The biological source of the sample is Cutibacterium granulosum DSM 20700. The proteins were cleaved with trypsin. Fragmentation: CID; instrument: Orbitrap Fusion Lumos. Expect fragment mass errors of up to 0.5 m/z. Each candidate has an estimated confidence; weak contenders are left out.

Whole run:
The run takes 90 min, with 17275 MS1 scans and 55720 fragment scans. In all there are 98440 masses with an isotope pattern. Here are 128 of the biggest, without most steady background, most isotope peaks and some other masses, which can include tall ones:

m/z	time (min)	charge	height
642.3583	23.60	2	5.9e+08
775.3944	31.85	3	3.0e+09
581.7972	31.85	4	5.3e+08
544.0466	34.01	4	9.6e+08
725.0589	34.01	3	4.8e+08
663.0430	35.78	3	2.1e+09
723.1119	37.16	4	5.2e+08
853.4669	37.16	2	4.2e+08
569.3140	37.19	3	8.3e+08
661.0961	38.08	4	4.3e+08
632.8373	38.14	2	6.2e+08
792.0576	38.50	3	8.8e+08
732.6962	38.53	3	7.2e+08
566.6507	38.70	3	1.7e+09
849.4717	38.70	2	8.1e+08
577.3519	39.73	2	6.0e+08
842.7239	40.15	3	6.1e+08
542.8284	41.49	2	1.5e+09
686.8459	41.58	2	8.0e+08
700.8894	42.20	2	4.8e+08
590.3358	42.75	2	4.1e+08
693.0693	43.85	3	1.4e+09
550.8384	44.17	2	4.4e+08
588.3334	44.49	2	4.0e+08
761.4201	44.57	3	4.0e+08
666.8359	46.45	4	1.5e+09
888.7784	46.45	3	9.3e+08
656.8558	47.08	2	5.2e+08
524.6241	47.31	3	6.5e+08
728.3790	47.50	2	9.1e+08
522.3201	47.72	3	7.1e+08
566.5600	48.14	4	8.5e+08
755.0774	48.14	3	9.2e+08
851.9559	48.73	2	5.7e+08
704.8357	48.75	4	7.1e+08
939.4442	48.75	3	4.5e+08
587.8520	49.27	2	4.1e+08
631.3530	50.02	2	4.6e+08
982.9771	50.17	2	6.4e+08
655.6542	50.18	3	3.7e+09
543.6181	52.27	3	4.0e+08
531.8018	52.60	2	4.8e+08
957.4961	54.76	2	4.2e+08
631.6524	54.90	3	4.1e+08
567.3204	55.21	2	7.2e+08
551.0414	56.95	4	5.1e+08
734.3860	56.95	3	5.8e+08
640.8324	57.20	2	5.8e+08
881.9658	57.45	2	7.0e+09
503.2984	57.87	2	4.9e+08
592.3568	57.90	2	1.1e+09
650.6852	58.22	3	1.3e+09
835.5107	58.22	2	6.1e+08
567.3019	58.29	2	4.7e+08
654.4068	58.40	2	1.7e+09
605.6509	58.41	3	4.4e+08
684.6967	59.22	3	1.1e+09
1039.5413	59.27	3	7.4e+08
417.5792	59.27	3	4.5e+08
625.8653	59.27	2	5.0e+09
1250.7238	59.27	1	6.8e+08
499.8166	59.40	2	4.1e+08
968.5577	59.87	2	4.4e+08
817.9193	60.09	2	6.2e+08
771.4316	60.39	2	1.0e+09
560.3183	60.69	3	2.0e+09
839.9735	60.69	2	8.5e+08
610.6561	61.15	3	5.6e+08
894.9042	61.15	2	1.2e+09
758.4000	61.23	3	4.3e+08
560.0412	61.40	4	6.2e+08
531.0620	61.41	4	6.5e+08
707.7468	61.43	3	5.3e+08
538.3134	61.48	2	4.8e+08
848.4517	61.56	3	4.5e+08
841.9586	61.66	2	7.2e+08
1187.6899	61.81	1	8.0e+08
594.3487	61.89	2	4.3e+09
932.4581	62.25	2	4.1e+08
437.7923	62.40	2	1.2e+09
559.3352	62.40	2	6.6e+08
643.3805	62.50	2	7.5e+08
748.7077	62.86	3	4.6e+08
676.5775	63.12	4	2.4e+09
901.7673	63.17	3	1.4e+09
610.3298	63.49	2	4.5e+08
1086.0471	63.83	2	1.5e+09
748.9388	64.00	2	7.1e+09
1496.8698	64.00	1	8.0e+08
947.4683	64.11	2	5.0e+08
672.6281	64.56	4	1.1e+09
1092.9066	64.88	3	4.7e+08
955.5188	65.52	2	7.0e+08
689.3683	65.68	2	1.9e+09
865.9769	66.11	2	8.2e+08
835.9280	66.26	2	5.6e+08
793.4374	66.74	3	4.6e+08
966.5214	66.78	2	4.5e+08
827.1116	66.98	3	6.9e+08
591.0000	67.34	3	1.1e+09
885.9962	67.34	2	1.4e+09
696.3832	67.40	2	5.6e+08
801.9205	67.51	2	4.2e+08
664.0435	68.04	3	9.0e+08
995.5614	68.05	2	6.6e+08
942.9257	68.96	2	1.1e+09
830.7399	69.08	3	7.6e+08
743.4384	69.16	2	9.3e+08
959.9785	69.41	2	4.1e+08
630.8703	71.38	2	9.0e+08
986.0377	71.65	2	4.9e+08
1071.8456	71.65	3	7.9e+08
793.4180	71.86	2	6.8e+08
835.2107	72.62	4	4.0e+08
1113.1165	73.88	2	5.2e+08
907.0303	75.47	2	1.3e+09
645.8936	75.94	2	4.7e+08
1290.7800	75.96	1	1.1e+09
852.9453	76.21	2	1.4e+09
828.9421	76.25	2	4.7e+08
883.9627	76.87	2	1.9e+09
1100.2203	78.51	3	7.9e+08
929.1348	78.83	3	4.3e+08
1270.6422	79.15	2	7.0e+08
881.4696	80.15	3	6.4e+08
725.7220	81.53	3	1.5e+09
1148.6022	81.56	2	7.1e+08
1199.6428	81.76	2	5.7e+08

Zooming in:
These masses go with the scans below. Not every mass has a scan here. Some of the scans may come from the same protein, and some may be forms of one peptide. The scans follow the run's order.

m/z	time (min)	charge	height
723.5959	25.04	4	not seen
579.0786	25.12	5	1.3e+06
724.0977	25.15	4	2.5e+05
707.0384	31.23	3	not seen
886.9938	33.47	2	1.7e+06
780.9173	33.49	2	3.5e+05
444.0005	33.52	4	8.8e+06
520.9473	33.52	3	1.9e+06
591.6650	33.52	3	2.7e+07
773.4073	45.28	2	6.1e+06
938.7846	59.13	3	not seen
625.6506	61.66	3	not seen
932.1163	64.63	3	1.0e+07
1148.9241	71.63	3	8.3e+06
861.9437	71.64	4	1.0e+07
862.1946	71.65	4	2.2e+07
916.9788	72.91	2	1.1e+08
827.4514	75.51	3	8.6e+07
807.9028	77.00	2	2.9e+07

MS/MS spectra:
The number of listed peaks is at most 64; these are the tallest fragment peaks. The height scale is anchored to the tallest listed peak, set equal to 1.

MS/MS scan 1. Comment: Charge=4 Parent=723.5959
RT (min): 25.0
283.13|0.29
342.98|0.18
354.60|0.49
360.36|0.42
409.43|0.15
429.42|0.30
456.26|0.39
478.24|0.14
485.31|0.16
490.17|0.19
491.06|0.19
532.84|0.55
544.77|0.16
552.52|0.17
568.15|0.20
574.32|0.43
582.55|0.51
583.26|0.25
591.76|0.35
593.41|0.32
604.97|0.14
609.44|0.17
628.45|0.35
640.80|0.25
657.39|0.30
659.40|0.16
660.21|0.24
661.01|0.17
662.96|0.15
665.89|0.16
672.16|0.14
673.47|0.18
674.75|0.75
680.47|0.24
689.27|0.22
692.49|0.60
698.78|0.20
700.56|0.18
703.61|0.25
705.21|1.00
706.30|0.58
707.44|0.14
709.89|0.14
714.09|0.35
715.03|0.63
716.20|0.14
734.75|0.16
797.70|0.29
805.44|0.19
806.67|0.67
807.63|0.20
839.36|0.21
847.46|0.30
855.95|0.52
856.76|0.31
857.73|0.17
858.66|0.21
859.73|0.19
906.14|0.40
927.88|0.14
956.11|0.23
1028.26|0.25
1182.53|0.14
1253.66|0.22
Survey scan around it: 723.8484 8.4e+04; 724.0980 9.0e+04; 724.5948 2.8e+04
Sequence: RGEIHDESGTVVGSHDGYHHFTIGQR - 0.99
Source protein: tRNA-specific 2-thiouridylase MnmA (mnmA, U1FFM0)
Fragment annotation: 354.60 b6++; 360.36 y3; 456.26 b4; 574.32 y5; 591.76 b11++; 593.41 b5; 640.80 b12++; 665.89 y11++; 806.67 y14++; 855.95 y15++; 858.66 y7 or b17-H2O++; 956.11 y17++; 1028.26 y19++

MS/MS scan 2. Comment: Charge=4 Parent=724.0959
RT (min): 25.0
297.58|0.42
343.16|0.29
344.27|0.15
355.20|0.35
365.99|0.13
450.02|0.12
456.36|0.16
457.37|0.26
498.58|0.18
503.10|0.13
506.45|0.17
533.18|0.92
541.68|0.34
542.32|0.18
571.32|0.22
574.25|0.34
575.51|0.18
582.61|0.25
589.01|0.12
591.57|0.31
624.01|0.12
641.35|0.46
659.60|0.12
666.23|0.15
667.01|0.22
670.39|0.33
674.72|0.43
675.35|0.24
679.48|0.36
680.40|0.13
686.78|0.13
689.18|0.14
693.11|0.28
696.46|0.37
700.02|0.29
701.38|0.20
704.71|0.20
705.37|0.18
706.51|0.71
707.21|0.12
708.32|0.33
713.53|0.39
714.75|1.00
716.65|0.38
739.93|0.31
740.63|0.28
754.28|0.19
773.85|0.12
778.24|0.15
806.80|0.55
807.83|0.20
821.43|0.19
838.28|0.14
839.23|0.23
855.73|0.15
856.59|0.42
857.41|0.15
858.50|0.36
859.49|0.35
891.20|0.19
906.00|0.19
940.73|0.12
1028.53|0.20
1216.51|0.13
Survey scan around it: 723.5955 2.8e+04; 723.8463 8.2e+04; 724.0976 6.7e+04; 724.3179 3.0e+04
Sequence: RGEIHDESGTVVGSHDGYHHFTIGQ[+0.9840]R selected as M+1 - 0.90
Source protein: tRNA-specific 2-thiouridylase MnmA (mnmA, U1FFM0)
Fragment annotation: 343.16 b3; 456.36 b4 or y4-H2O; 541.68 b10++; 591.57 b11++; 705.37 y6-NH3; 708.32 b6; 778.24 y13++; 806.80 y14++; 856.59 y15++; 906.00 y16++; 1028.53 y19++; 1216.51 y10

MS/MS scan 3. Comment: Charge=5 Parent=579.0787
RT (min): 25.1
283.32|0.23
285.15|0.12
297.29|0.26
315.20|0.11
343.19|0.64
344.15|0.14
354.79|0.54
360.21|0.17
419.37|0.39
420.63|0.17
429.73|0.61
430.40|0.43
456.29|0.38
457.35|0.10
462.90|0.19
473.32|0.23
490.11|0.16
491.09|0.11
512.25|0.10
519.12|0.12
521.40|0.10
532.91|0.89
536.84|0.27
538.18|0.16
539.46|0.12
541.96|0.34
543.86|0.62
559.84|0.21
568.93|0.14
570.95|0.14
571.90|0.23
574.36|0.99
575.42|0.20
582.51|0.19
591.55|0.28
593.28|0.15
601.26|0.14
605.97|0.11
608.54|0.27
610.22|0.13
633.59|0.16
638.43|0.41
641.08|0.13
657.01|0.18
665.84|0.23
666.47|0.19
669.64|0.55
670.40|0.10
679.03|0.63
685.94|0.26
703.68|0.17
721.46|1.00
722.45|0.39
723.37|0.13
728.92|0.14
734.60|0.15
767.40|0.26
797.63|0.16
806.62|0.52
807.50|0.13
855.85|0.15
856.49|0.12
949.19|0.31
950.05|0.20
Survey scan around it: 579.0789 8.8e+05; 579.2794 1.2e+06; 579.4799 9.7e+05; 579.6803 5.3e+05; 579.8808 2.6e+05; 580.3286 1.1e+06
The same neutral mass as scan 1, at another charge and at about the same time. Recurring here: that scan's b6++, b11++, b12++, y3, y5, y11++, y14++ and y15++.
Sequence: RGEIHDESGTVVGSHDGYHHFTIGQR - 0.99
Source protein: tRNA-specific 2-thiouridylase MnmA (mnmA, U1FFM0)
Fragment annotation: 285.15 y2-H2O; 297.29 b5++; 315.20 a3; 343.19 b3; 354.79 b6++; 360.21 y3; 419.37 b7++; 429.73 y7++; 456.29 b4; 457.35 b4 13C; 462.90 b8++; 473.32 y4; 541.96 b10++; 574.36 y5; 575.42 y5 13C; 591.55 b11++; 593.28 b5; 641.08 b12++; 665.84 y11++; 669.64 b13++; 679.03 b19+++; 721.46 y6; 722.45 y6 13C; 806.62 y14++; 855.85 y15++; 949.19 b18++

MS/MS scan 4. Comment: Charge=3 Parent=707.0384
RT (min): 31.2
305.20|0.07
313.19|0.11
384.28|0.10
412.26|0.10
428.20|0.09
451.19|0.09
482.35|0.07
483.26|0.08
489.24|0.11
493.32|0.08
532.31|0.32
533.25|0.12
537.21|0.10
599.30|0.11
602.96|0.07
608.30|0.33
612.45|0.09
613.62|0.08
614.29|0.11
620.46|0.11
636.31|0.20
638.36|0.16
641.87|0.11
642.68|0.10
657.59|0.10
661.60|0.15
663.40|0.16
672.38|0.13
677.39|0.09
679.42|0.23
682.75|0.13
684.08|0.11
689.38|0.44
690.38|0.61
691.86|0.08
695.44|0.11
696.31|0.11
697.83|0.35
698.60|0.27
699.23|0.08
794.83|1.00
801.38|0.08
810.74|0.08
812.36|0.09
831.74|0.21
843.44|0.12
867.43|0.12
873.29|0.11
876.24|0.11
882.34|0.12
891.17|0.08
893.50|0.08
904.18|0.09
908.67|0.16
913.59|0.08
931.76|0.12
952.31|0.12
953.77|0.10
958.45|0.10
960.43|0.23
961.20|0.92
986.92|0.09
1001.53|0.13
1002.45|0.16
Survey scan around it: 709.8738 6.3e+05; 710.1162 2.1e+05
Sequence: AKGC[+57.0215]DPIGGTLRPGTYVATGK - 0.99
Source protein: Uncharacterized protein (H641_05370, U1FB93)
Fragment annotation: 305.20 y3; 532.31 b5; 533.25 b5 13C; 638.36 y6; 689.38 y14++; 794.83 y16++; 893.50 y9; 958.45 b19++; 960.43 y19++; 986.92 b20++

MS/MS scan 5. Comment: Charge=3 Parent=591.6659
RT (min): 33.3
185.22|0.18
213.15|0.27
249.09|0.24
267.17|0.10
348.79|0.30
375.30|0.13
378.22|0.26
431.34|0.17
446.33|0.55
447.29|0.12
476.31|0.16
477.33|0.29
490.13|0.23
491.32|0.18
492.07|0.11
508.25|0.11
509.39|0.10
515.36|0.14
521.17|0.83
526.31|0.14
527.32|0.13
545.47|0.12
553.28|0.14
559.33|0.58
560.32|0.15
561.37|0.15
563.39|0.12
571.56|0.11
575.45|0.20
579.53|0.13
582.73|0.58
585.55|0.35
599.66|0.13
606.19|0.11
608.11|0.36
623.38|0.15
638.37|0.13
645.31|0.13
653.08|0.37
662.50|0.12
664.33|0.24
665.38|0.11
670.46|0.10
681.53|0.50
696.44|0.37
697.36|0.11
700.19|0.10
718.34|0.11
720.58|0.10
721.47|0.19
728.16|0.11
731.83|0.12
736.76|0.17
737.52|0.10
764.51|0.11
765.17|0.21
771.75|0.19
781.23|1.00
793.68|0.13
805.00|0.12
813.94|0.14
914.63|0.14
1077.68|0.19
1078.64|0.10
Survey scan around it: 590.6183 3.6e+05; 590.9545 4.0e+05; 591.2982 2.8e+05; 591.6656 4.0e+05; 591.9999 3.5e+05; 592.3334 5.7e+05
Sequence: LVAQGHDVTGVHLALSR - 0.99
Source protein: tRNA-specific 2-thiouridylase MnmA (mnmA, U1FFM0)
Fragment annotation: 185.22 a2; 213.15 b2; 348.79 y6++; 375.30 y3; 446.33 y4; 447.29 y4 13C; 477.33 y9++; 490.13 b10++; 521.17 y15+++; 559.33 y5; 560.32 y5 13C; 585.55 p-H2O+++; 606.19 b6; 608.11 b12++; 653.08 y12++; 664.33 b13++; 681.53 y13++; 696.44 y6; 697.36 y6 13C; 700.19 b14++; 721.47 b7; 781.23 y15++; 1077.68 b11; 1078.64 b11 13C

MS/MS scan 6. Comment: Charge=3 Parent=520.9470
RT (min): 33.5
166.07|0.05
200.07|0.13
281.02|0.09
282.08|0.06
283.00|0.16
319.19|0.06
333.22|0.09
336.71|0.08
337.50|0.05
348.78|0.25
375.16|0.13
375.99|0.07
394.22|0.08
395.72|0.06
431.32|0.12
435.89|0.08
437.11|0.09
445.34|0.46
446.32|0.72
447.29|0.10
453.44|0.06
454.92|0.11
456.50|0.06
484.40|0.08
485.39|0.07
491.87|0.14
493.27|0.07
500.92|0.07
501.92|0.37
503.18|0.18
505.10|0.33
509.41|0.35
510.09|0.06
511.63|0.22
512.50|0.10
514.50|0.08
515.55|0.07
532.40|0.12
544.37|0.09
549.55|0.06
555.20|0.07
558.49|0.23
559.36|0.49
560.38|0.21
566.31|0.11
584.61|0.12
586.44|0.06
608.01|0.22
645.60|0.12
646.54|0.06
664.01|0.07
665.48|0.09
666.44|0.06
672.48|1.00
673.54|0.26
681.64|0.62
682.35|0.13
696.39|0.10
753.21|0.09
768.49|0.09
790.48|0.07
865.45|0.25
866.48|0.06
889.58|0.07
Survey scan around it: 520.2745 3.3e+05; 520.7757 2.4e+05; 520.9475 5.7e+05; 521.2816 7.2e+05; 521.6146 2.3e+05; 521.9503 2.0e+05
Against scan 5, the neutral mass is about 212.16 Da lighter. The two peak together, so the shorter may have broken off the longer in the ion source. The peaks in common include scan 5's y3, y4, y5, y6, y6++ and y13++. Shifted by that mass, divided by the ion's charge: scan 5's b6 to 394.22 (b4 here), b7 to 509.41 (b5 here), b11 to 865.45 (b9 here), b12++ to 501.92 (b10++ here), b13++ to 558.49 (b11++ here).
Sequence: AQGHDVTGVHLALSR - 0.99
Source protein: tRNA-specific 2-thiouridylase MnmA (mnmA, U1FFM0)
Fragment annotation: 200.07 b2; 348.78 y6++; 375.16 y3; 394.22 b4; 446.32 y4; 447.29 y4 13C; 454.92 y13+++; 501.92 b10++; 509.41 b5; 558.49 b11++; 559.36 y5; 560.38 y5 13C; 584.61 y11++; 672.48 y13-H2O++; 681.64 y13++; 696.39 y6; 865.45 b9; 866.48 b9 13C

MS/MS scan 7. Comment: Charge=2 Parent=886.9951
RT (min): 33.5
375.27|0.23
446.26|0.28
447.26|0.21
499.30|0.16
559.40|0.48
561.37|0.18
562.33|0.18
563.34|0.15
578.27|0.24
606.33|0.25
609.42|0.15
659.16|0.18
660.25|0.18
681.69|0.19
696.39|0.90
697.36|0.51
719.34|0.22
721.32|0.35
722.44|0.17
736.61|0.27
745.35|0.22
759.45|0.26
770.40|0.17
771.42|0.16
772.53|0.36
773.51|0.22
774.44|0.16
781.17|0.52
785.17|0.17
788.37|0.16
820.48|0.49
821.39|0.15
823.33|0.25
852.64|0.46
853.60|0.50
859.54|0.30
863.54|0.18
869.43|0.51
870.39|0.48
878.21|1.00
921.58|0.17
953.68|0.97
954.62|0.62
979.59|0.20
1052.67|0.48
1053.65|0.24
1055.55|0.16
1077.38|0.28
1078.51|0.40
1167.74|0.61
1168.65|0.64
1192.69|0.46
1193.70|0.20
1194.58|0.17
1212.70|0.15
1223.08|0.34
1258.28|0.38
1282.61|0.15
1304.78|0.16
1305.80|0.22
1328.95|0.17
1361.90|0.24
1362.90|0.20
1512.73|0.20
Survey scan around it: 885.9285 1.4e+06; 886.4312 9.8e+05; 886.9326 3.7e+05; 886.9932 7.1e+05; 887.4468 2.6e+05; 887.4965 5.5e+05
The same neutral mass as scan 5, in a different charge state and at about the same time. Recurring here: scan 5's b6, b7, y3, y4, y5, y6, y13++ and y15++.
Sequence: LVAQGHDVTGVHLALSR - 0.99
Source protein: tRNA-specific 2-thiouridylase MnmA (mnmA, U1FFM0)
Fragment annotation: 375.27 y3; 446.26 y4; 559.40 y5; 578.27 a6; 606.33 b6; 681.69 y13++; 696.39 y6; 697.36 y6 13C; 721.32 b7; 722.44 b7 13C; 745.35 y14++; 781.17 y15++; 820.48 b8; 821.39 b8 13C; 852.64 y8; 878.21 p-H2O++; 921.58 b9; 953.68 y9; 954.62 y9 13C; 1052.67 y10; 1053.65 y10 13C; 1167.74 y11; 1304.78 y12; 1361.90 y13; 1362.90 y13 13C

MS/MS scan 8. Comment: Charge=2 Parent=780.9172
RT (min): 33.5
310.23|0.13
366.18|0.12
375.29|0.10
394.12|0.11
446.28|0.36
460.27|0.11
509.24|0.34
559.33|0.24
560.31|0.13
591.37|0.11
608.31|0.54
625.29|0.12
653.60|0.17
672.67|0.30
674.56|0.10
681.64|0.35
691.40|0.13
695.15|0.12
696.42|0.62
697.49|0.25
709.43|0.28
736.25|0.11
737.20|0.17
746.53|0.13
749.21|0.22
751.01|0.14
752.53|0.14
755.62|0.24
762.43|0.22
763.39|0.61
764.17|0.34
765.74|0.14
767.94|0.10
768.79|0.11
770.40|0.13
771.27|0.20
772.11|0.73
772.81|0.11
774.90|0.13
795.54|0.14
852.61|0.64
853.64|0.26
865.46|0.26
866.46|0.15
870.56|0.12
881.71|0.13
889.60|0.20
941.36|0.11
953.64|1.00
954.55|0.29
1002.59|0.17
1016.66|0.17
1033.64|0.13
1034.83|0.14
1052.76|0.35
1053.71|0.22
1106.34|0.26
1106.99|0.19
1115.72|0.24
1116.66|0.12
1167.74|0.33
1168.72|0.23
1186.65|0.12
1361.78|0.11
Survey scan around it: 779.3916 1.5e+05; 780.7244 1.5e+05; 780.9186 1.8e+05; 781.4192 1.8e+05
Same neutral mass as scan 6, in a different charge state and at about the same time. Recurring here: that scan's b4, b5, b9, y3, y4, y5, y6 and y13++.
Sequence: AQGHDVTGVHLALSR - 0.99
Source protein: tRNA-specific 2-thiouridylase MnmA (mnmA, U1FFM0)
Fragment annotation: 366.18 a4; 375.29 y3; 394.12 b4; 446.28 y4; 509.24 b5; 559.33 y5; 591.37 b6-NH3; 608.31 b6; 681.64 y13++; 691.40 b7-H2O; 696.42 y6; 697.49 y6 13C; 709.43 b7; 772.11 p-H2O++; 795.54 y7; 852.61 y8; 853.64 y8 13C; 865.46 b9; 866.46 b9 13C; 953.64 y9; 954.55 y9 13C; 1002.59 b10; 1052.76 y10; 1053.71 y10 13C; 1115.72 b11; 1116.66 b11 13C; 1167.74 y11; 1168.72 y11 13C; 1186.65 b12; 1361.78 y13

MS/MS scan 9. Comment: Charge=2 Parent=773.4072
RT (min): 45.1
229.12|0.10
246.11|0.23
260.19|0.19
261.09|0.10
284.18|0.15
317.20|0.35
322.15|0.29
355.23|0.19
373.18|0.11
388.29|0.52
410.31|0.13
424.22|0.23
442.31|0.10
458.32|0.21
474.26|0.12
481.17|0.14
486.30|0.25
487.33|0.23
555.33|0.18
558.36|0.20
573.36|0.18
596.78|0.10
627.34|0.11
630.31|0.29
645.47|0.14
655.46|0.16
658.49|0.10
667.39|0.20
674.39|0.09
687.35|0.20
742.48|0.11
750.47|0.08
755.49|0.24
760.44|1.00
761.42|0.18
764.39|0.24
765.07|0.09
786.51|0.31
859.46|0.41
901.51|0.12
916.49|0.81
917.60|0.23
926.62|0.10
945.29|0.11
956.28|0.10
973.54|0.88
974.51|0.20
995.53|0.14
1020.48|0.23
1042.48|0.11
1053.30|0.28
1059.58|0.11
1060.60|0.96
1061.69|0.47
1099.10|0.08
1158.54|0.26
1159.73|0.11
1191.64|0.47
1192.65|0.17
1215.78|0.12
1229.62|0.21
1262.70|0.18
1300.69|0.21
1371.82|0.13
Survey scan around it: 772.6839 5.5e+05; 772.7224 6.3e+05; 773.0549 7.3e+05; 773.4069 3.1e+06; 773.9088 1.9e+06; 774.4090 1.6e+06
Sequence: VLAAMSGGVDSAVAAAR - 0.99
Source protein: tRNA-specific 2-thiouridylase MnmA (mnmA, U1FFM0)
Fragment annotation: 229.12 y2-NH3; 246.11 y2; 284.18 b3; 317.20 y3; 355.23 b4; 388.29 y4; 458.32 a5; 486.30 b5; 487.33 y5; 555.33 b6-H2O; 558.36 y6; 573.36 b6; 627.34 y7-H2O; 630.31 b7; 645.47 y7; 667.39 y15++; 687.35 b8; 760.44 y8; 761.42 y8 13C; 764.39 p-H2O++; 786.51 b9; 859.46 y9; 901.51 b10; 916.49 y10; 917.60 y10 13C; 973.54 y11; 974.51 y11 13C; 1059.58 b12; 1060.60 y12; 1061.69 y12 13C; 1158.54 b13; 1159.73 b13 13C; 1191.64 y13; 1192.65 y13 13C; 1229.62 b14; 1262.70 y14; 1300.69 b15; 1371.82 b16

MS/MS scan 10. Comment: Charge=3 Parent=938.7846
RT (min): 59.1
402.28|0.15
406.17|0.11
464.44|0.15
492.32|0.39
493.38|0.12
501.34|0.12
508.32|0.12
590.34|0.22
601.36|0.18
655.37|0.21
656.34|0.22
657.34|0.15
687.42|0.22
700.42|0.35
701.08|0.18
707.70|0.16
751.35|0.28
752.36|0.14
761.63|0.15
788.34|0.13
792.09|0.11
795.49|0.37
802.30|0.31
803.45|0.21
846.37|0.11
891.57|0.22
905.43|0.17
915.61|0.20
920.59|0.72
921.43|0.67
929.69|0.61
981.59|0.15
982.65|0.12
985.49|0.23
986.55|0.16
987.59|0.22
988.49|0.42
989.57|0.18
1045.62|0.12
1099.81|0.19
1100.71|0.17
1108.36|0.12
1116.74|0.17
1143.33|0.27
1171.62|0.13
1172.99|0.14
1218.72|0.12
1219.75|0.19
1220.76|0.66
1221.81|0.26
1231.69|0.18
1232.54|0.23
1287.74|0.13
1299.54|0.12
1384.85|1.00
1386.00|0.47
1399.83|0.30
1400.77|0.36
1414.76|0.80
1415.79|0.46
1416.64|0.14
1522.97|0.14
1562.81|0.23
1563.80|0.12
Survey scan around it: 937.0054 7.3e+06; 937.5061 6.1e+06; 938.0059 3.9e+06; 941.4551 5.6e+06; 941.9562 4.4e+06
Sequence: LESIRPVWC[+57.0215]SGEPADQWDGEVQVR selected as M+1 - 0.90
Source protein: tRNA-specific 2-thiouridylase MnmA (mnmA, U1FFM0)
Fragment annotation: 402.28 y3; 501.34 y4; 687.42 y6; 700.42 y12++; 792.09 b14++; 795.49 b7; 802.30 y7; 981.59 b8; 982.65 b8 13C; 988.49 y8; 989.57 y8 13C; 1108.36 y19++; 1231.69 y10; 1399.83 y12; 1414.76 b12; 1415.79 b12 13C

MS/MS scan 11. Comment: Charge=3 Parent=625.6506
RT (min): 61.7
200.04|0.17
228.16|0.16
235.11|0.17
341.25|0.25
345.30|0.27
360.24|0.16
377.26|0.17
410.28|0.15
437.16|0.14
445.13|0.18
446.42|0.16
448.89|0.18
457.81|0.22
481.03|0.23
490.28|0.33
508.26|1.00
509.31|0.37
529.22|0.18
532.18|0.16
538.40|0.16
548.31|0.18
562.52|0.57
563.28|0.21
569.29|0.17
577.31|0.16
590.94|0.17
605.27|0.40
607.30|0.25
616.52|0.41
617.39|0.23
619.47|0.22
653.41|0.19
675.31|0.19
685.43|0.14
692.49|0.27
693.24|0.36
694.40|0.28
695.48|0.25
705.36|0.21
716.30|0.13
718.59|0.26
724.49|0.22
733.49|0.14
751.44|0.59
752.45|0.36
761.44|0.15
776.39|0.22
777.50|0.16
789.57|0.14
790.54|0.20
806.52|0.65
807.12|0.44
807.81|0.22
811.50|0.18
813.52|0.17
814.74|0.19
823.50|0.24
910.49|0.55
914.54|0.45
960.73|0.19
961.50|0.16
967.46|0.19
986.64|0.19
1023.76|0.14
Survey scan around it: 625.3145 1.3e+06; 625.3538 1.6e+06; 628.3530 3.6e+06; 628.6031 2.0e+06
Sequence: no reliable match

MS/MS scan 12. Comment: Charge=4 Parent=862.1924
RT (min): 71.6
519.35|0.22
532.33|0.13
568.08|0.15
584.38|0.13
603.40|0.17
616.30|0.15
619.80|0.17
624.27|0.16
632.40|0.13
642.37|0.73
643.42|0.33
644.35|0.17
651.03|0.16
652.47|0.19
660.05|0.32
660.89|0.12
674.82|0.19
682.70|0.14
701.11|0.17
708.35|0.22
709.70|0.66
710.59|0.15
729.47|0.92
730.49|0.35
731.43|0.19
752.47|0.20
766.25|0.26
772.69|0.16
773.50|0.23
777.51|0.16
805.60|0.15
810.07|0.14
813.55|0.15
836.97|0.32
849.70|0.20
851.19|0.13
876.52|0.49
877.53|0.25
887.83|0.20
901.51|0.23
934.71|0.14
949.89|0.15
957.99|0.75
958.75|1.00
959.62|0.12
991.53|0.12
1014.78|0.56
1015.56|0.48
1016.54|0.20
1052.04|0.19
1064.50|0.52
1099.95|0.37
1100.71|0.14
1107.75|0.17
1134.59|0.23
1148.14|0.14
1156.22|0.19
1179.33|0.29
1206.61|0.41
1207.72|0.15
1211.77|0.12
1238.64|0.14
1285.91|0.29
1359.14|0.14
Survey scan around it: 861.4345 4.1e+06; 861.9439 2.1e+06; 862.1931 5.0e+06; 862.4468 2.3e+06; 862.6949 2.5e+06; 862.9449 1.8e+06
Sequence: GIDAGKDQSYVLAVLNQ[+0.9840]EQLAHSMFPLGDTVK - 0.35 or GIDAGKDQSYVLAVLNQEQLAHSMFPLGDTVK selected as M+1 - 0.30 or GIDAGKDQSYVLAVLN[+0.9840]QEQLAHSMFPLGDTVK - 0.15 or GIDAGKDQSYVLAVLNQEQ[+0.9840]LAHSMFPLGDTVK - 0.10
Source protein: tRNA-specific 2-thiouridylase MnmA (mnmA, U1FFM0)
Fragment annotation under the best match: 519.35 y5; 568.08 b11++; 632.40 y6; 660.05 b13++; 709.70 b14++; 729.47 y7; 730.49 y7 13C; 766.25 b15++; 772.69 y14++; 836.97 y15++; 876.52 y8; 877.53 y8 13C; 887.83 b17++ or y24+++; 901.51 y16++; 958.75 y17++; 1014.78 y18++; 1064.50 y19++; 1099.95 y20++; 1134.59 b11; 1206.61 y22++; 1285.91 b24++; 1359.14 b25++

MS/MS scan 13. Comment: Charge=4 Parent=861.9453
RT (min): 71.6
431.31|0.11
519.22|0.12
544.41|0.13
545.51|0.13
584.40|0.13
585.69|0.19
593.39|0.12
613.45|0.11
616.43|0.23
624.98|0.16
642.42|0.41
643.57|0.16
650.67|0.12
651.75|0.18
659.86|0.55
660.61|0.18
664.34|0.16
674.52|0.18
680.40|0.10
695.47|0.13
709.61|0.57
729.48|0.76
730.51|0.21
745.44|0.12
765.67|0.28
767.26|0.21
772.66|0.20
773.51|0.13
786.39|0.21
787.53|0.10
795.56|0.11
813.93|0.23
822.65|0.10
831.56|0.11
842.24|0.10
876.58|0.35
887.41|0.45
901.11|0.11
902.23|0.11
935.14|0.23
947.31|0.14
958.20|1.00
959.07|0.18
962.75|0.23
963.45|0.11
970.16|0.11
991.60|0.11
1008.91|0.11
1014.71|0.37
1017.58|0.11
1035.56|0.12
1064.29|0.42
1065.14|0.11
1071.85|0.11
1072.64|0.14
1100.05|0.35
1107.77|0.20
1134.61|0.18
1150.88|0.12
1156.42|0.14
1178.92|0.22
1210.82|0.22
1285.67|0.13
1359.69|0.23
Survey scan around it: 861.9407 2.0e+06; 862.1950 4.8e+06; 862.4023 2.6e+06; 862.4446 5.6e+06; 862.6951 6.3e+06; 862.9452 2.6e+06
Sequence: GIDAGKDQSYVLAVLNQEQLAHSMFPLGDTVK - 0.90
Source protein: tRNA-specific 2-thiouridylase MnmA (mnmA, U1FFM0)
Fragment annotation: 519.22 y5; 616.43 y11++; 659.86 b13++; 709.61 b14++; 729.48 y7; 730.51 y7 13C; 876.58 y8; 887.41 b17++; 901.11 y16++; 958.20 y17++; 1014.71 y18++; 1035.56 b10; 1064.29 y19++; 1100.05 y20++; 1107.77 b21++; 1134.61 b11; 1156.42 y21++; 1210.82 b23-H2O++

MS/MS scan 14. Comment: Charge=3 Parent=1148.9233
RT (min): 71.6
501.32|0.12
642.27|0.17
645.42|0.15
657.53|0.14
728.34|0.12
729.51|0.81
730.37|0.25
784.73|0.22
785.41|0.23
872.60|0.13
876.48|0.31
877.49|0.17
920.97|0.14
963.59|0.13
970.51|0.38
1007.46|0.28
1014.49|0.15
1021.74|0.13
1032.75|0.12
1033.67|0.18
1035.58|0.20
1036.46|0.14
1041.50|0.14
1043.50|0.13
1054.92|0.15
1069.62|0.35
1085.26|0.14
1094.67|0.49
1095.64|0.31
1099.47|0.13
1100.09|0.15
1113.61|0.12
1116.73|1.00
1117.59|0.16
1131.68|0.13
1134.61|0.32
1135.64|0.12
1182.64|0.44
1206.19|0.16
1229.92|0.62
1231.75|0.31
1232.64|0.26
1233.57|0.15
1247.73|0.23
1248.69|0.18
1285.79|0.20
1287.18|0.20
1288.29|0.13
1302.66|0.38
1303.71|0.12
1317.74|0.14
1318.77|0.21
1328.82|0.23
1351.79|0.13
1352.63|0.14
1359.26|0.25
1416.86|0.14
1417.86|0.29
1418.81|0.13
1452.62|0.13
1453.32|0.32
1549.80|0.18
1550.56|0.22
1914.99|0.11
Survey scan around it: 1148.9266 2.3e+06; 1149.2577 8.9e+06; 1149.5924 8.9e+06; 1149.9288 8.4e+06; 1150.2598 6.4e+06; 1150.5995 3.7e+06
Same neutral mass as scan 13, at another charge and at about the same time. Shared peaks include scan 13's b10, b11, y7, y8 and y18++.
Sequence: GIDAGKDQSYVLAVLNQEQLAHSMFPLGDTVK - 0.99
Source protein: tRNA-specific 2-thiouridylase MnmA (mnmA, U1FFM0)
Fragment annotation: 501.32 y5-H2O; 657.53 b7; 729.51 y7; 730.37 y7 13C; 784.73 b22+++; 785.41 b8; 872.60 b9; 876.48 y8; 877.49 y8 13C; 1014.49 y18++; 1033.67 b29+++; 1035.58 b10; 1036.46 b10 13C; 1094.67 y10; 1095.64 y10 13C; 1134.61 b11; 1135.64 b11 13C; 1231.75 y11; 1232.64 y11 13C; 1247.73 b12; 1248.69 b12 13C; 1287.18 y23++; 1302.66 y12; 1303.71 y12 13C; 1318.77 b13; 1417.86 b14; 1418.81 b14 13C; 1452.62 y26++; 1549.80 b29++; 1914.99 y17

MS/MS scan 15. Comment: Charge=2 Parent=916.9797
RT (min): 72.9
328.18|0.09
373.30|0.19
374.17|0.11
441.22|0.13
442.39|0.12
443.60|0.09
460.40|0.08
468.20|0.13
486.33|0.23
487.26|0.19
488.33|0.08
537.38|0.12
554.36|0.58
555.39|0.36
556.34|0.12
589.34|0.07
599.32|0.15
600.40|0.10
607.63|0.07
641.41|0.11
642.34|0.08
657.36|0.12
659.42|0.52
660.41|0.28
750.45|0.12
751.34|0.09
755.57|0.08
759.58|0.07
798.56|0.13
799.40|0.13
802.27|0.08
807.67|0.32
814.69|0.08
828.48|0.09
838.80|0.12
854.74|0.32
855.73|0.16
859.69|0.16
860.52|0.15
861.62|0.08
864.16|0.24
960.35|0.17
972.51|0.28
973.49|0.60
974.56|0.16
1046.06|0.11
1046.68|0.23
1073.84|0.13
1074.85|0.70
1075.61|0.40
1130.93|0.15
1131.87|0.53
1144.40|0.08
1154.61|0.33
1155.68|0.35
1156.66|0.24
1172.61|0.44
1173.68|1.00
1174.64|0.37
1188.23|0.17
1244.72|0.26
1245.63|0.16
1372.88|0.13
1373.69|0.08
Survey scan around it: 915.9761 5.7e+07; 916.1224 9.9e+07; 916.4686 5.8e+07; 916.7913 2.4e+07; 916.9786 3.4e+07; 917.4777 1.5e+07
Sequence: MRVLAAMSGGVDSAVAAAR - 0.50
Source protein: tRNA-specific 2-thiouridylase MnmA (mnmA, U1FFM0), if the peptide is right
Fragment annotation: 537.38 b11++; 554.36 b5-NH3; 755.57 b7-H2O; 973.49 y11

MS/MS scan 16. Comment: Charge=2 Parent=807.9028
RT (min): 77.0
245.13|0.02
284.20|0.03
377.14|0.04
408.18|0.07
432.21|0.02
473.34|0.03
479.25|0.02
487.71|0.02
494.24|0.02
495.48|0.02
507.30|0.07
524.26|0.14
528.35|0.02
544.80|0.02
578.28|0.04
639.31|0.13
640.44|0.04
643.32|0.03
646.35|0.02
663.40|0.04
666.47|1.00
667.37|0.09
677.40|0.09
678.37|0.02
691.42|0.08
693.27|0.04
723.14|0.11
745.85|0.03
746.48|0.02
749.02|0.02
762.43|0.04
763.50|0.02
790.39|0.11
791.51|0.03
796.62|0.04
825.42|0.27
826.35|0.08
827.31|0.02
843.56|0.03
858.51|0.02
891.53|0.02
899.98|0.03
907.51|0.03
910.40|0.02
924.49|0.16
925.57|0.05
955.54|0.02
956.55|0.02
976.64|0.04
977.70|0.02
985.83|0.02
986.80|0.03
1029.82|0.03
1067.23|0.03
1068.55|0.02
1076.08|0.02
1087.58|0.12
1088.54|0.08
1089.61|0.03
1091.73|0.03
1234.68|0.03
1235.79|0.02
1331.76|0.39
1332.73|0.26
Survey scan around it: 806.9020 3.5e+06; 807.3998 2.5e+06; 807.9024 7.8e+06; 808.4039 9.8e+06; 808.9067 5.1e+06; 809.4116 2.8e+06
Sequence: IGIPFYVWDFSDR - 0.99
Source protein: tRNA-specific 2-thiouridylase MnmA (mnmA, U1FFM0)
Fragment annotation: 284.20 b3; 377.14 y3; 507.30 y4-NH3; 524.26 y4; 528.35 b5; 639.31 y5; 640.44 y5 13C; 663.40 a6; 666.47 y10++; 691.42 b6; 723.14 y11++; 790.39 b7; 791.51 b7 13C; 825.42 y6; 826.35 y6 13C; 907.51 y7-NH3; 924.49 y7; 925.57 y7 13C; 976.64 b8; 977.70 b8 13C; 1087.58 y8; 1088.54 y8 13C; 1091.73 b9; 1234.68 y9; 1235.79 y9 13C; 1331.76 y10; 1332.73 y10 13C

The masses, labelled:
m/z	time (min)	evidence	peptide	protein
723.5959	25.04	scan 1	RGEIHDESGTVVGSHDGYHHFTIGQR	mnmA
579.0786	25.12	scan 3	RGEIHDESGTVVGSHDGYHHFTIGQR	mnmA
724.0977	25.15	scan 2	RGEIHDESGTVVGSHDGYHHFTIGQ[+0.9840]R selected as M+1	mnmA
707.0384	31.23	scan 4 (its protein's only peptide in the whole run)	AKGC[+57.0215]DPIGGTLRPGTYVATGK	Uncharacterized protein (U1FB93) (rests on one peptide)
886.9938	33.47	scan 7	LVAQGHDVTGVHLALSR	mnmA
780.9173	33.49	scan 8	AQGHDVTGVHLALSR	mnmA
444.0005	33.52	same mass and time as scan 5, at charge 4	LVAQGHDVTGVHLALSR	mnmA
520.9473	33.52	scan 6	AQGHDVTGVHLALSR	mnmA
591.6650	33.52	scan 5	LVAQGHDVTGVHLALSR	mnmA
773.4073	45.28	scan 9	VLAAMSGGVDSAVAAAR	mnmA
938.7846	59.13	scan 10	LESIRPVWC[+57.0215]SGEPADQWDGEVQVR selected as M+1	mnmA
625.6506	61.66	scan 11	unassigned	-
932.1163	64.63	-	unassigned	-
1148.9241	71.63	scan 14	GIDAGKDQSYVLAVLNQEQLAHSMFPLGDTVK	mnmA
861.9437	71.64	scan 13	GIDAGKDQSYVLAVLNQEQLAHSMFPLGDTVK	mnmA
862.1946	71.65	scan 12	GIDAGKDQSYVLAVLNQ[+0.9840]EQLAHSMFPLGDTVK (modification uncertain)	mnmA
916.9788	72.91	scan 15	MRVLAAMSGGVDSAVAAAR (only a guess)	mnmA, if the peptide is right
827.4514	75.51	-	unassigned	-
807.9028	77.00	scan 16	IGIPFYVWDFSDR	mnmA

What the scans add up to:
- Scans 1, 2, 3, 5, 6, 7, 8, 9, 10, 12, 13, 14 and 16: 7 peptides of tRNA-specific 2-thiouridylase MnmA (mnmA, U1FFM0). These scans cover residues 3-36, 64-76, 142-173, 216-241 and 281-304 of its 386 residues. Scan 15 may belong here too.